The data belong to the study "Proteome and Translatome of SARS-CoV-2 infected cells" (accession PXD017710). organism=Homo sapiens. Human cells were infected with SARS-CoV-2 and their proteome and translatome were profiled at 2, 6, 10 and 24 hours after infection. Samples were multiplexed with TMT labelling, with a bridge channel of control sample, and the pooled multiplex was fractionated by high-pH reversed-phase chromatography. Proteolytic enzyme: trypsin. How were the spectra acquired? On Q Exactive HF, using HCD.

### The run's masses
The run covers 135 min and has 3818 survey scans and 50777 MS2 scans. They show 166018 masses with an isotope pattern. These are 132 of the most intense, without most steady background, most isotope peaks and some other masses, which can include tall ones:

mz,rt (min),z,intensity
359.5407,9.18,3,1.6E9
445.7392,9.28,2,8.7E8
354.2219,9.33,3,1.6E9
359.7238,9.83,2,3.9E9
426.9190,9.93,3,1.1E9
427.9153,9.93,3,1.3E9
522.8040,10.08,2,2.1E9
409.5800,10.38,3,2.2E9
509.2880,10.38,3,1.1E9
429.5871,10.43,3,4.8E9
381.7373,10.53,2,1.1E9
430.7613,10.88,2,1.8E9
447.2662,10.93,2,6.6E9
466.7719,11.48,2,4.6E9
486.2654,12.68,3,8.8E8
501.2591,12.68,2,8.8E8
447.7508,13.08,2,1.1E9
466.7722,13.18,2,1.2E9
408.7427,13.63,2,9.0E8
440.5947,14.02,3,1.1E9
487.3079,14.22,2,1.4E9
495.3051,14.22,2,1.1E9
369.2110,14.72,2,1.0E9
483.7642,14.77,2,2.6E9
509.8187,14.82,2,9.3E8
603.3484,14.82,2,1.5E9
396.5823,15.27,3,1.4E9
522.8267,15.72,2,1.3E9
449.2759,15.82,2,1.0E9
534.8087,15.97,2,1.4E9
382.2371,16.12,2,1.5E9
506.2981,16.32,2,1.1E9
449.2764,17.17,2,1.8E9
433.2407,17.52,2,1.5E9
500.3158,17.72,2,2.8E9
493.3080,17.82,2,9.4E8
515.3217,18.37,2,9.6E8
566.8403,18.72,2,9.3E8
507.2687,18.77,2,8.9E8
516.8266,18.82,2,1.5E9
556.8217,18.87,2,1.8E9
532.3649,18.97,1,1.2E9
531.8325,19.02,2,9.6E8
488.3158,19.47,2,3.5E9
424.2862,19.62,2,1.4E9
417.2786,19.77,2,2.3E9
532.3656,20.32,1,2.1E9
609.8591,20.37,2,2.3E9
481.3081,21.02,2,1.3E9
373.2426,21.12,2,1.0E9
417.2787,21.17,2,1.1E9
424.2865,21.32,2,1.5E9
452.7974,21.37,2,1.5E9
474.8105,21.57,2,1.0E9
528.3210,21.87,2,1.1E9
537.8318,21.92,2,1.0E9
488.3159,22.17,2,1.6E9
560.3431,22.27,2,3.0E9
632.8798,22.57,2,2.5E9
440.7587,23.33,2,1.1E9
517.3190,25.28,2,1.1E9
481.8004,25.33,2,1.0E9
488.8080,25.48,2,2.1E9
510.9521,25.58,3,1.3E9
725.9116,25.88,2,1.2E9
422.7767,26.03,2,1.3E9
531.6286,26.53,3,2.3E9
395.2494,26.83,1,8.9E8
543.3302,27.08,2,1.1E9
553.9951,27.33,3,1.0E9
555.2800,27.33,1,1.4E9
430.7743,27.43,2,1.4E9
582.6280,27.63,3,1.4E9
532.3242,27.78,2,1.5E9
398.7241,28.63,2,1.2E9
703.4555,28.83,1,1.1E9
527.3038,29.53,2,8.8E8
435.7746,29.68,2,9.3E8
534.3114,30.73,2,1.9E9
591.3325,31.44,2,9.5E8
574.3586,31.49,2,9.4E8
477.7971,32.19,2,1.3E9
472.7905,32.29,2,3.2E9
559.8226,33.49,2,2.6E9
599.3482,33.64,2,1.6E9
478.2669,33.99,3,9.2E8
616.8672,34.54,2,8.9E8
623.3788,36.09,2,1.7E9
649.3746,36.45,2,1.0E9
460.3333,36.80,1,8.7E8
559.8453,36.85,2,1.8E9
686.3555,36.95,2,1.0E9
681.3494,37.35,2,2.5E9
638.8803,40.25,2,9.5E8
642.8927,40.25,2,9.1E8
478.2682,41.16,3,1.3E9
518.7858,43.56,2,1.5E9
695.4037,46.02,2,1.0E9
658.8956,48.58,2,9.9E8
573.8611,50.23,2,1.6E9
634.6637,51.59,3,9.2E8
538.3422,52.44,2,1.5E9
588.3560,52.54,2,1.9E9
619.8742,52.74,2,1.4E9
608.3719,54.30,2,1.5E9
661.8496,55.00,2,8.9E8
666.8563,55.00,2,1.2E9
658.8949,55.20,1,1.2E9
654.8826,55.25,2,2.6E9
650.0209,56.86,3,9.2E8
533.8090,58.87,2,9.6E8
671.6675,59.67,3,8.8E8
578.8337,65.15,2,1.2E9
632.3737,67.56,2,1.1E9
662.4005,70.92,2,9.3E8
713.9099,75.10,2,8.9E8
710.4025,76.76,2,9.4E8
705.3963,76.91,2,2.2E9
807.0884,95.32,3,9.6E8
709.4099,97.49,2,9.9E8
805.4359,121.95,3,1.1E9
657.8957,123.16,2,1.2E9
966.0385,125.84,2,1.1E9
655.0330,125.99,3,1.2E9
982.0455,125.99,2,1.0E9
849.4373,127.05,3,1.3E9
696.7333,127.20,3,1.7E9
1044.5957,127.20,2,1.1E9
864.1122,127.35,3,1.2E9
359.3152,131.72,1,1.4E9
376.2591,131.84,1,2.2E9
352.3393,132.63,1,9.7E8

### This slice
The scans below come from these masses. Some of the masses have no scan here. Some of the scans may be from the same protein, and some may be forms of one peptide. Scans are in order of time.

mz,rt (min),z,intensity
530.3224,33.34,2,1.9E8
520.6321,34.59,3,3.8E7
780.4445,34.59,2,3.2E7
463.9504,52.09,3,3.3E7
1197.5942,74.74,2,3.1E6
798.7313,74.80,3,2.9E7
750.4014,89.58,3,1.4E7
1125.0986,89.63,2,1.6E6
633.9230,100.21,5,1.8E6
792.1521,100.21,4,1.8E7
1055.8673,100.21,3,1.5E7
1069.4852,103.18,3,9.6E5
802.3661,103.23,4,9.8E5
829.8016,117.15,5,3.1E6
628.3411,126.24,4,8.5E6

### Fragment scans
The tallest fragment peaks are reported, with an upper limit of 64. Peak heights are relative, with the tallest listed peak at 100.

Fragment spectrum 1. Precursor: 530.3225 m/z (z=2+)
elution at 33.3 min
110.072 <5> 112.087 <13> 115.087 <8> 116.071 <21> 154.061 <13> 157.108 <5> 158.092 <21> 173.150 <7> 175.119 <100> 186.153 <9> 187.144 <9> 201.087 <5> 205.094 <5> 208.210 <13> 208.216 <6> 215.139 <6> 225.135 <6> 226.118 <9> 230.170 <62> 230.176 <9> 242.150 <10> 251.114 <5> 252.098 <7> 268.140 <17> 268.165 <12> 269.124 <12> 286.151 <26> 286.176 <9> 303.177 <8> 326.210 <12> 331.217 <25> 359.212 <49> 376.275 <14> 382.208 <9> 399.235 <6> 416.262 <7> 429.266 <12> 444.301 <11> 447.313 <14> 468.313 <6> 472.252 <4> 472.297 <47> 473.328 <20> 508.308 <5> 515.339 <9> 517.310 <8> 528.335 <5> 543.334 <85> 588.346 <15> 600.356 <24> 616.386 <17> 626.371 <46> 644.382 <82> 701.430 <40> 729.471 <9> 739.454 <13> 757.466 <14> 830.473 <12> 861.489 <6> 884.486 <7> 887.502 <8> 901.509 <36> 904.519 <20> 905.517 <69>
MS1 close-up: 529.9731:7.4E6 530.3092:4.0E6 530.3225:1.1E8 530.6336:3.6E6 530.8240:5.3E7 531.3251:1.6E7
What each peak is: y1 175.119, y2 303.177, y3 416.262, y4 517.310, y5 588.346, y6 701.430, b1 359.212, b2 472.297, b3 543.334, b4 644.382, b5 757.466, y1-H2O 157.108, y1-NH3 158.092, y2-NH3 286.151, y3-NH3 399.235, b4-H2O 626.371, b5-H2O 739.454, a1 331.217, a2 444.301, a3 515.339, a4 616.386, a5 729.471, int. TL-CO 187.144, int. TL 215.139, int. LQ 242.150, int. LAT-H2O 268.165, int. LAT 286.176, imm. R-NH3 112.087, intact tag 230.170
Candidate sequences:
- [TMT6plex]-ELATLQR	99%

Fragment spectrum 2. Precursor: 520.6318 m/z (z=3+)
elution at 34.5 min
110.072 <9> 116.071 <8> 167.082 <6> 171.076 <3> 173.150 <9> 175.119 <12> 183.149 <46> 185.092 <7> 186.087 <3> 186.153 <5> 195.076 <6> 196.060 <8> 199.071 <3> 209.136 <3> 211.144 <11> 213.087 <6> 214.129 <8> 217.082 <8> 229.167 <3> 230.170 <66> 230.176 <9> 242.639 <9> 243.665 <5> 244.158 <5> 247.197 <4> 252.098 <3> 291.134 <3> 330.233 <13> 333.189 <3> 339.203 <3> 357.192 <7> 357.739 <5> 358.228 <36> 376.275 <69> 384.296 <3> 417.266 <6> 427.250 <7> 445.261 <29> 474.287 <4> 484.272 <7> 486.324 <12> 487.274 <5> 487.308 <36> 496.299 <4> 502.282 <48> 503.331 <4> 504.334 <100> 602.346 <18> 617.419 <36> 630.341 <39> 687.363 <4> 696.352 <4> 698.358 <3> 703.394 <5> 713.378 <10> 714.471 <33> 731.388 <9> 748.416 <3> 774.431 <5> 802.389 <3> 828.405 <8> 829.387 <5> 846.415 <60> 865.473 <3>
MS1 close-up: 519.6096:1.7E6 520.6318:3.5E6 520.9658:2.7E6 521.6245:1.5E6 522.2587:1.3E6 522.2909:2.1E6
What each peak is: y1 376.275, y2 504.334, y3 617.419, y4 714.471, y4++ 357.739, b1 358.228, b2 445.261, b3 502.282, b4 630.341, b5 731.388, b6 846.415, y2-H2O 486.324, y2-NH3 487.308, y2-NH3++ 244.158, b2-H2O 427.250, b3-H2O 484.272, b5-H2O 713.378, b6-H2O 828.405, b6-NH3 829.387, a1 330.233, a2 417.266, a3 474.287, a4 602.346, a5 703.394, int. PL-CO 183.149, int. DP-CO 185.092, int. GQ 186.087, int. TD-H2O 199.071, int. PL 211.144, int. DP 213.087, int. TD 217.082, int. PLQ 339.203, intact tag 230.170
Candidate sequences:
- [TMT6plex]-QSGQTDPLQK[TMT6plex]	99%

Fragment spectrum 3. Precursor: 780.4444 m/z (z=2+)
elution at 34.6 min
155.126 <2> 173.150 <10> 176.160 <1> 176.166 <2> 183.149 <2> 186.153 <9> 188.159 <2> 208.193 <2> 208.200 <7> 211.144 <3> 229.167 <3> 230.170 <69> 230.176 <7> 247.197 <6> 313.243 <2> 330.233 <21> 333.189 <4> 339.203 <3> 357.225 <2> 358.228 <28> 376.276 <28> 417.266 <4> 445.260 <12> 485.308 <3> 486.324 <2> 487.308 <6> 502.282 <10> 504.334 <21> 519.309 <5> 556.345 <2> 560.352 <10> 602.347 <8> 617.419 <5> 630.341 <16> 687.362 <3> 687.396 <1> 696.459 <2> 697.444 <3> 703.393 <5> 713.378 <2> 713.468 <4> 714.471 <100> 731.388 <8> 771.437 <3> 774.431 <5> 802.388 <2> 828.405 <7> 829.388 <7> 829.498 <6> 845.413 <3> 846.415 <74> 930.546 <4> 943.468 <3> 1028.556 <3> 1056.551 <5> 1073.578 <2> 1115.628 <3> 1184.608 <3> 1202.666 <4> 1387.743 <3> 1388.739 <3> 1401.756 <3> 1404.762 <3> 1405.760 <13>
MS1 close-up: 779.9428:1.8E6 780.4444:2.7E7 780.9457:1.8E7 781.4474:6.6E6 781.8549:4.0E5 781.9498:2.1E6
The same neutral mass as scan 2, at another charge and at about the same time. Recurring here: scan 2's b3, b4, b5, b6, y1, y2, y3 and y4.
What each peak is: y1 376.276, y2 504.334, y3 617.419, y4 714.471, y5 829.498, y6 930.546, y8 1115.628, y9 1202.666, b1 358.228, b2 445.260, b3 502.282, b4 630.341, b5 731.388, b6 846.415, b7 943.468, b8 1056.551, b9 1184.608, y2-H2O 486.324, y2-NH3 487.308, y4-H2O 696.459, y4-NH3 697.444, b5-H2O 713.378, b6-H2O 828.405, b6-NH3 829.388, a1 330.233, a2 417.266, a4 602.347, a5 703.393, a8 1028.556, precursor-H2O++ 771.437, int. PL-CO 183.149, int. PL 211.144, int. PLQ 339.203, intact tag 230.170
Candidate sequences:
- [TMT6plex]-QSGQTDPLQK[TMT6plex]	99%

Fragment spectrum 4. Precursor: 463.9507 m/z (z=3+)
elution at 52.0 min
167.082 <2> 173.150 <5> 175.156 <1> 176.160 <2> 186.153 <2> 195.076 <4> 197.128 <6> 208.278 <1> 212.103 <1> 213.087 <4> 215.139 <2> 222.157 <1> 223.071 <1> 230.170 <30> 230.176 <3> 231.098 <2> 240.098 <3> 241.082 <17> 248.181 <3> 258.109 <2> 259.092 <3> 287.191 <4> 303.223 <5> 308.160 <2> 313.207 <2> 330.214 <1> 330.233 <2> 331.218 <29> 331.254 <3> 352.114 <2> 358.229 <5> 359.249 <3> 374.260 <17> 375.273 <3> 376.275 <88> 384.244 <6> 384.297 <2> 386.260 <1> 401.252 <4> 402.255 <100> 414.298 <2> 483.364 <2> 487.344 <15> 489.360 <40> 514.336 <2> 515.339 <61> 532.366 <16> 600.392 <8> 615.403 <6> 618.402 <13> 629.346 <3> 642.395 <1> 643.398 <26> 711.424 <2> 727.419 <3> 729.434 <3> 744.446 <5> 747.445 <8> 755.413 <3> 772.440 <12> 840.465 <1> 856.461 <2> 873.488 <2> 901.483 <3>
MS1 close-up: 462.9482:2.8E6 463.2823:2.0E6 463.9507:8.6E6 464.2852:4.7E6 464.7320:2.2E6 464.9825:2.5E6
What each peak is: y1 376.275, y2 489.360, y3 618.402, y4 747.445, b1 331.218, b2 402.255, b3 515.339, b4 643.398, b5 772.440, b6 901.483, y1-NH3 359.249, y3-H2O 600.392, y4-H2O 729.434, b2-H2O 384.244, b5-NH3 755.413, a1 303.223, a2 374.260, a3 487.344, a4 615.403, a5 744.446, a6 873.488, int. EE-CO 231.098, int. QE-H2O 240.098, int. EE-H2O 241.082, int. QE 258.109, int. EE 259.092, intact tag 230.170
Candidate sequences:
- [TMT6plex]-TALQEEIK[TMT6plex]	99%

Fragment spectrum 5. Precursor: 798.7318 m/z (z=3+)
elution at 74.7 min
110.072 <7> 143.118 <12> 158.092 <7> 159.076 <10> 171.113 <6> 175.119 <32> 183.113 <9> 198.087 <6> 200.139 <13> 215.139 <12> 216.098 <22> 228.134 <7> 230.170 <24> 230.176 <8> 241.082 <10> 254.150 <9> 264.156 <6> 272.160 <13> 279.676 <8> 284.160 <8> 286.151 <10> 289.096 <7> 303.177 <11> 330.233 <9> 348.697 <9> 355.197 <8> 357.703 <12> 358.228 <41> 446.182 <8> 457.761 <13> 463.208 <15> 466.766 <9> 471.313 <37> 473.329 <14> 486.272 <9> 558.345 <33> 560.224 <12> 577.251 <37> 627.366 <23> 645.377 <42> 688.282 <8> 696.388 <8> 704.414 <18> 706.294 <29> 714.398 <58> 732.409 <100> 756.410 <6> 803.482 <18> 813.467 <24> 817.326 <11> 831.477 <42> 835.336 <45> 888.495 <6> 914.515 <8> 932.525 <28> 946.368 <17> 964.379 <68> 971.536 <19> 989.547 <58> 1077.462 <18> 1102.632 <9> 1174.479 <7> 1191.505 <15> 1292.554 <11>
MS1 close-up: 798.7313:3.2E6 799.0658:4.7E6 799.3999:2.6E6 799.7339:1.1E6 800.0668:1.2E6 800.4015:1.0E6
What each peak is: y1 175.119, y2 303.177, y3 463.208, y4 577.251, y5 706.294, y6 835.336, y7 964.379, y8 1077.462, y9 1191.505, y10 1292.554, b1 358.228, b2 471.313, b3 558.345, b4 645.377, b5 732.409, b6 831.477, b7 932.525, b8 989.547, b9 1102.632, y1-NH3 158.092, y2-NH3 286.151, y3-NH3 446.182, y4-NH3 560.224, y5-H2O 688.282, y6-H2O 817.326, y7-H2O 946.368, y9-NH3 1174.479, b4-H2O 627.366, b5-H2O 714.398, b6-H2O 813.467, b7-H2O 914.515, b8-H2O 971.536, a1 330.233, a5 704.414, a6 803.482, int. GL-CO 143.118, int. TG 159.076, int. GL 171.113, int. TN-H2O 198.087, int. NI-CO 200.139, int. LT 215.139, int. TN 216.098, int. NI 228.134, int. TGL-H2O 254.150, int. TGL 272.160, int. C[Carbamidomethyl]Q 289.096, intact tag 230.170
Candidate sequences:
- [TMT6plex]-QLSSSVTGLTNIEEENC[Carbamidomethyl]QR	99%

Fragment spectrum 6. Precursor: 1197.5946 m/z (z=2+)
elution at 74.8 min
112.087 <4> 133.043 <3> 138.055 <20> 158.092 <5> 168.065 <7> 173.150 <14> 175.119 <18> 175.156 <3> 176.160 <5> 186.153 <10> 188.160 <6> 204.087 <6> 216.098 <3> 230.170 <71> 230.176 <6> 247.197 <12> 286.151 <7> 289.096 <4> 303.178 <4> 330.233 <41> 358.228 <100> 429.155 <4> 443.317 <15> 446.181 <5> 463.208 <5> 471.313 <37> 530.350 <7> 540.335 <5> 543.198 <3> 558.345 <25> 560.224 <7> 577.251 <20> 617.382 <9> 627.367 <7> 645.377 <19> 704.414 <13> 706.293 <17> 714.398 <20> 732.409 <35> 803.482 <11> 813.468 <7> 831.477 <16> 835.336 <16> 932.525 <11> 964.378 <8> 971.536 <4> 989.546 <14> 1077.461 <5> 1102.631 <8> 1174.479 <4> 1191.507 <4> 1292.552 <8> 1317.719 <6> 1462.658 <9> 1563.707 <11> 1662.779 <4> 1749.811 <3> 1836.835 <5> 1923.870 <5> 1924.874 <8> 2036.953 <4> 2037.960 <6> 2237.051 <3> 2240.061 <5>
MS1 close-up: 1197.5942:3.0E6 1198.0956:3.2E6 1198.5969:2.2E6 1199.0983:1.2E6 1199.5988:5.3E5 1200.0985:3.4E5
The same neutral mass as scan 5, at another charge and at about the same time. The peaks in common include scan 5's y3, y4, y5, y6, y7, y8, y9 and y10.
What each peak is: y1 175.119, y2 303.178, y3 463.208, y4 577.251, y5 706.293, y6 835.336, y7 964.378, y8 1077.461, y9 1191.507, y10 1292.552, y12 1462.658, y13 1563.707, y14 1662.779, y15 1749.811, y16 1836.835, y17 1923.870, y18 2036.953, b1 358.228, b2 471.313, b3 558.345, b4 645.377, b5 732.409, b6 831.477, b7 932.525, b8 989.546, b9 1102.631, b11 1317.719, y1-NH3 158.092, y2-NH3 286.151, y3-NH3 446.181, y4-NH3 560.224, y9-NH3 1174.479, b3-H2O 540.335, b4-H2O 627.367, b5-H2O 714.398, b6-H2O 813.468, b8-H2O 971.536, a1 330.233, a2 443.317, a3 530.350, a4 617.382, a5 704.414, a6 803.482, int. TN 216.098, int. C[Carbamidomethyl]Q 289.096, imm. R-NH3 112.087, imm. C(cam) 133.043, intact tag 230.170, y17 isotope 1924.874, y18 isotope 2037.960
Candidate sequences:
- [TMT6plex]-QLSSSVTGLTNIEEENC[Carbamidomethyl]QR	99%

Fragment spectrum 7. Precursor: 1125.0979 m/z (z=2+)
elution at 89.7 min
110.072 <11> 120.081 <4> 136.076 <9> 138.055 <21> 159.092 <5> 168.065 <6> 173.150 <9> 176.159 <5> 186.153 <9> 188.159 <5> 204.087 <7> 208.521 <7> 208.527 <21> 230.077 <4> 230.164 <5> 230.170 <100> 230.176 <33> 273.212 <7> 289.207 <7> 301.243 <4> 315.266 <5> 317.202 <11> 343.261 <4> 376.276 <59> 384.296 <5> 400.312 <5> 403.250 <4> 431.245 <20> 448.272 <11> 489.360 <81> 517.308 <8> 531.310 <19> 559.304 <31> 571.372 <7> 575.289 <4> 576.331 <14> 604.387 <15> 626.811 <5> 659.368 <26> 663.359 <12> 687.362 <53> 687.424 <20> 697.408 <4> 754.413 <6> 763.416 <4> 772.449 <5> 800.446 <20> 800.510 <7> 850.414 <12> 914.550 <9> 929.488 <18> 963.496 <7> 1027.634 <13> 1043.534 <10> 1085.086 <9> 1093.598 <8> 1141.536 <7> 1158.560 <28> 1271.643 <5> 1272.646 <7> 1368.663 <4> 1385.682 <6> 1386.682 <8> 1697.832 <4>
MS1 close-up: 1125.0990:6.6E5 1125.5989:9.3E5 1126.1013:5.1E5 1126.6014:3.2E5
What each peak is: y1 376.276, y2 489.360, y3 604.387, b1 317.202, b2 431.245, b3 559.304, b4 687.362, b5 800.446, b6 929.488, b7 1043.534, b8 1158.560, b9 1271.643, b10 1385.682, y4-CH4SO 687.424, y5-CH4SO 800.510, y6-CH4SO 914.550, y7-CH4SO 1027.634, b8-NH3 1141.536, b10-NH3 1368.663, a1 289.207, a2 403.250, a3 531.310, a4 659.368, a5 772.449, int. ND 230.077, intact tag 230.170, b9 isotope 1272.646, b10 isotope 1386.682
Candidate sequences:
- [TMT6plex]-SNQQLENDLNLM[Oxidation]DIK[TMT6plex]	99%

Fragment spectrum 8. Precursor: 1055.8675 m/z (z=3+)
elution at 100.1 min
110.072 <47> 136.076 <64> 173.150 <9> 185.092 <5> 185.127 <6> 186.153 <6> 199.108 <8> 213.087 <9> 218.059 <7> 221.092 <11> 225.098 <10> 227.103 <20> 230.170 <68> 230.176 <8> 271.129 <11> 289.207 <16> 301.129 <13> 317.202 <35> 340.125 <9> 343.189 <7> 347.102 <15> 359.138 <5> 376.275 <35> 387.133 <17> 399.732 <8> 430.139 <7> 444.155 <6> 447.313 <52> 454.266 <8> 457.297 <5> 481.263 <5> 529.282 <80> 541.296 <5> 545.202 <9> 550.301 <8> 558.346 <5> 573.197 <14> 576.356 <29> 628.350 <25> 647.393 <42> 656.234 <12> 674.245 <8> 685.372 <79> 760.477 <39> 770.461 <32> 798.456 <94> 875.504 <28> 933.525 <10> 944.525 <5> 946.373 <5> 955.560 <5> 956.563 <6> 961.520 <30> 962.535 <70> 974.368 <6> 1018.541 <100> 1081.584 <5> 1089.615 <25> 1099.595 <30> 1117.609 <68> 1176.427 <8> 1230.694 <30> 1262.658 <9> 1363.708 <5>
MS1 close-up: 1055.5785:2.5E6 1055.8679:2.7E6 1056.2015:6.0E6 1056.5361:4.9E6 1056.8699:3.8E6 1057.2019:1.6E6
What each peak is: y1 376.275, y2 447.313, y3 576.356, y4 647.393, y5 760.477, y6 875.504, y7 962.535, y8 1099.595, y8++ 550.301, y9 1262.658, y10 1363.708, b1 317.202, b3 529.282, b4 628.350, b5 685.372, b6 798.456, b7 961.520, b8 1018.541, b9 1117.609, b10 1230.694, y3-H2O 558.346, y7-H2O 944.525, y8-H2O 1081.584, y8-H2O++ 541.296, a1 289.207, a6 770.461, a7 933.525, a9 1089.615, int. PD-CO 185.092, int. LA 185.127, int. PE-CO 199.108, int. PD 213.087, int. C[Carbamidomethyl]G 218.059, int. YG 221.092, int. HS 225.098, int. PE 227.103, int. YH 301.129, int. HSD 340.125, int. EC[Carbamidomethyl]G 347.102, int. PEC[Carbamidomethyl] 387.133, int. PEC[Carbamidomethyl]G 444.155, int. PEC[Carbamidomethyl]GE 573.197, int. PEC[Carbamidomethyl]GET 674.245, imm. H 110.072, imm. Y 136.076, intact tag 230.170
Candidate sequences:
- [TMT6plex]-SPDVGLYGVIPEC[Carbamidomethyl]GETYHSDLAEAK[TMT6plex]	99%

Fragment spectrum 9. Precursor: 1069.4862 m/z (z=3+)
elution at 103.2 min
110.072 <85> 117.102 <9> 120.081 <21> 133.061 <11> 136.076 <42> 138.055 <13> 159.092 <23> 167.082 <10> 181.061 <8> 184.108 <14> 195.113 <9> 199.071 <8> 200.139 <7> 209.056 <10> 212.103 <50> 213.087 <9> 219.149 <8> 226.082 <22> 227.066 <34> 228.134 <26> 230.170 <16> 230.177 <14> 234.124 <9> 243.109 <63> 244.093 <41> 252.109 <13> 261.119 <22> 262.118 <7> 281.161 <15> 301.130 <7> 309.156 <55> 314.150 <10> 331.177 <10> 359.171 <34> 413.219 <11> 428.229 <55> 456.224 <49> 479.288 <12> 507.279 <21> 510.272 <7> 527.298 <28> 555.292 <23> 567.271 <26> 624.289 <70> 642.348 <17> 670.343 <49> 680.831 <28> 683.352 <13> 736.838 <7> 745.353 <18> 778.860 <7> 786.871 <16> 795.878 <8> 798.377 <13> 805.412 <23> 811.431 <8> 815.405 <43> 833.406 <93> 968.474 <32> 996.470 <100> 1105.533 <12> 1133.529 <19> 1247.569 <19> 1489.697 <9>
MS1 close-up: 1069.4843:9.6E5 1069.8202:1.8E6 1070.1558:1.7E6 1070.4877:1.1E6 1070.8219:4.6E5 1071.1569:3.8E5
What each peak is: y1 133.061, y2 261.119, y7 815.405, b3 507.279, b4 670.343, b5 833.406, b6 996.470, b7 1133.529, b7++ 567.271, b8 1247.569, b8++ 624.289, b9++ 680.831, b10 1489.697, b10++ 745.353, b11++ 795.878, y2-H2O 243.109, y2-NH3 244.093, y7-NH3 798.377, b10-NH3++ 736.838, b11-H2O++ 786.871, a3 479.288, a4 642.348, a5 805.412, a6 968.474, a7 1105.533, int. PN-CO 184.108, int. PP 195.113, int. NL-CO 200.139, int. PN 212.103, int. NL 228.134, int. NF-CO 234.124, int. HN 252.109, int. NF 262.118, int. YH 301.130, int. PPN 309.156, int. PNF 359.171, int. PPNF 456.224, int. PPNFV 555.292, int. PPNFVQ 683.352, imm. H 110.072, imm. F 120.081, imm. Y 136.076, imm. W 159.092, intact tag 230.170
Candidate sequences:
- [TMT6plex]-GGYYYYHNLETQEGGWDEPPNFVQN	99%

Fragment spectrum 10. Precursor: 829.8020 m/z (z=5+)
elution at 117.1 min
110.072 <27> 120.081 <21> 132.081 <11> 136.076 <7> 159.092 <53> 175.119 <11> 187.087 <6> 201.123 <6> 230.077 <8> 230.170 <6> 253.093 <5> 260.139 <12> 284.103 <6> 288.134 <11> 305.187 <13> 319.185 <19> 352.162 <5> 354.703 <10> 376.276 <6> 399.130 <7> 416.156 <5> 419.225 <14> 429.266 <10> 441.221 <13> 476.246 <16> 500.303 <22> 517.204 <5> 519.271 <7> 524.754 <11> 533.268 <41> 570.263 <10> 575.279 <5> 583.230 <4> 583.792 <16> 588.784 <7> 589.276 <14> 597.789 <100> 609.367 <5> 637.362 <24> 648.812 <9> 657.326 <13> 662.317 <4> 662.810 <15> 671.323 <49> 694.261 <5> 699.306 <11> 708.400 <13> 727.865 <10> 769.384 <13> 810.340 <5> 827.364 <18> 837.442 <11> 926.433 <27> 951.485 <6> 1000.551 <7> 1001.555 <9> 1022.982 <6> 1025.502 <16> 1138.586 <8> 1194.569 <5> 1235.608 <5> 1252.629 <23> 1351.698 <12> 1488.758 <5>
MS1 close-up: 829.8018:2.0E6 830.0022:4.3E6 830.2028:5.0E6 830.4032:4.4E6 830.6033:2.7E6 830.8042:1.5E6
What each peak is: y1 175.119, y3 441.221, y4 570.263, y5 699.306, y6 827.364, y7 926.433, y8 1025.502, y9 1138.586, y10 1252.629, y11 1351.698, y12 1488.758, b2 429.266, b3 500.303, b4 637.362, b4++ 319.185, b5 708.400, b5++ 354.703, b6 837.442, b6++ 419.225, b7 951.485, b7++ 476.246, b8++ 533.268, b9 1194.569, b9++ 597.789, b10++ 671.323, b11++ 727.865, y6-NH3 810.340, y17-NH3++ 1022.982, b8-NH3++ 524.754, b9-H2O++ 588.784, b9-NH3++ 589.276, b10-H2O++ 662.317, b10-NH3++ 662.810, b12-H2O++ 769.384, a4 609.367, int. ND 230.077, int. DH 253.093, int. TW-CO 260.139, int. TW 288.134, int. VDH 352.162, int. WND 416.156, int. TWND 517.204, imm. H 110.072, imm. F 120.081, imm. W 159.092, intact tag 230.170
Candidate sequences:
- [TMT6plex]-AQAHAENNEFITWNDIQAC[Carbamidomethyl]VDHVNLVVQEEHER	99%

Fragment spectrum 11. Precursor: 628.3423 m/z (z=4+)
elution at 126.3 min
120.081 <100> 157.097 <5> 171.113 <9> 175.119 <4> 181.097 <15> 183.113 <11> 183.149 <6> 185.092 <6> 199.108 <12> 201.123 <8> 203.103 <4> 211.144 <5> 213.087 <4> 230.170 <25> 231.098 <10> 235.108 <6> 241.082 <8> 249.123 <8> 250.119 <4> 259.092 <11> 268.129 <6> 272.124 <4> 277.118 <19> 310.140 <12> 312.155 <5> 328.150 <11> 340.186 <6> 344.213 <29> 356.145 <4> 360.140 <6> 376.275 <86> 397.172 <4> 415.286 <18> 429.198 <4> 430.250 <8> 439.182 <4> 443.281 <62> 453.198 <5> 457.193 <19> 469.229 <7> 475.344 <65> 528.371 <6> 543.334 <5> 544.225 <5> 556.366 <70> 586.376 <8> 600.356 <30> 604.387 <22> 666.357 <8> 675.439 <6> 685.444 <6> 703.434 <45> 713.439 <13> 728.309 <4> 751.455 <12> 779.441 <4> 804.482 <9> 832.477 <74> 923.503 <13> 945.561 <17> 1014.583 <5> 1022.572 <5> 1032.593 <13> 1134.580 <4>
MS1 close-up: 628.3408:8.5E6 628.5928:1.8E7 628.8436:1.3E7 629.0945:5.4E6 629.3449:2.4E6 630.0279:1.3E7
What each peak is: y1 376.275, y2 475.344, y3 604.387, y4 751.455, y6 923.503, y7 1022.572, b1 344.213, b2 443.281, b3 556.366, b4 703.434, b5 832.477, b6 945.561, b7 1032.593, y3-H2O 586.376, y8-NH3 1134.580, b7-H2O 1014.583, a2 415.286, a3 528.371, a4 675.439, a5 804.482, int. VG 157.097, int. PT-CO 171.113, int. PT-H2O 181.097, int. IS-H2O 183.113, int. SP 185.092, int. PT 199.108, int. IS 201.123, int. TE-CO 203.103, int. TE-H2O 213.087, int. TE 231.098, int. EE-H2O 241.082, int. FE-CO 249.123, int. EE 259.092, int. VGD 272.124, int. FE 277.118, int. PTE-H2O 310.140, int. PTE 328.150, int. TEE 360.140, int. PTEE 457.193, imm. F 120.081, intact tag 230.170
Candidate sequences:
- [TMT6plex]-NVIFEISPTEEVGDFEVK[TMT6plex]	99%

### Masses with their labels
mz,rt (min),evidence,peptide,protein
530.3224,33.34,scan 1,[TMT6plex]-ELATLQR,IQGAP1
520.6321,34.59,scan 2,[TMT6plex]-QSGQTDPLQK[TMT6plex],IQGAP1
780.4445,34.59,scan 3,[TMT6plex]-QSGQTDPLQK[TMT6plex],IQGAP1
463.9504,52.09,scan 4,[TMT6plex]-TALQEEIK[TMT6plex],IQGAP1 (or a close relative)
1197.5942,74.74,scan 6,[TMT6plex]-QLSSSVTGLTNIEEENC[Carbamidomethyl]QR,IQGAP1
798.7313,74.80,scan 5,[TMT6plex]-QLSSSVTGLTNIEEENC[Carbamidomethyl]QR,IQGAP1
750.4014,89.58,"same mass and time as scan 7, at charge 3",[TMT6plex]-SNQQLENDLNLM[Oxidation]DIK[TMT6plex],IQGAP1
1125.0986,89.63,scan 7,[TMT6plex]-SNQQLENDLNLM[Oxidation]DIK[TMT6plex],IQGAP1
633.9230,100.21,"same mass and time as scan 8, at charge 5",[TMT6plex]-SPDVGLYGVIPEC[Carbamidomethyl]GETYHSDLAEAK[TMT6plex],IQGAP1
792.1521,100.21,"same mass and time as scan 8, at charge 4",[TMT6plex]-SPDVGLYGVIPEC[Carbamidomethyl]GETYHSDLAEAK[TMT6plex],IQGAP1
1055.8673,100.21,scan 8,[TMT6plex]-SPDVGLYGVIPEC[Carbamidomethyl]GETYHSDLAEAK[TMT6plex],IQGAP1
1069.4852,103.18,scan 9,[TMT6plex]-GGYYYYHNLETQEGGWDEPPNFVQN,IQGAP1
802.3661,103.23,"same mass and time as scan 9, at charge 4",[TMT6plex]-GGYYYYHNLETQEGGWDEPPNFVQN,IQGAP1
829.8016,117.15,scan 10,[TMT6plex]-AQAHAENNEFITWNDIQAC[Carbamidomethyl]VDHVNLVVQEEHER,IQGAP1
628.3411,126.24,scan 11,[TMT6plex]-NVIFEISPTEEVGDFEVK[TMT6plex],IQGAP1

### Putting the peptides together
- Scans 1, 2, 3, 4, 5, 6, 7, 8, 9, 10 and 11: 9 peptides of Ras GTPase-activating-like protein IQGAP1 (IQGAP1, P46940). These scans cover residues 359-368, 432-438, 478-496, 506-538, 648-672, 692-716, 902-916, 1028-1035 and 1587-1604 of its 1657 residues. 1 of the peptides could also come from a close relative.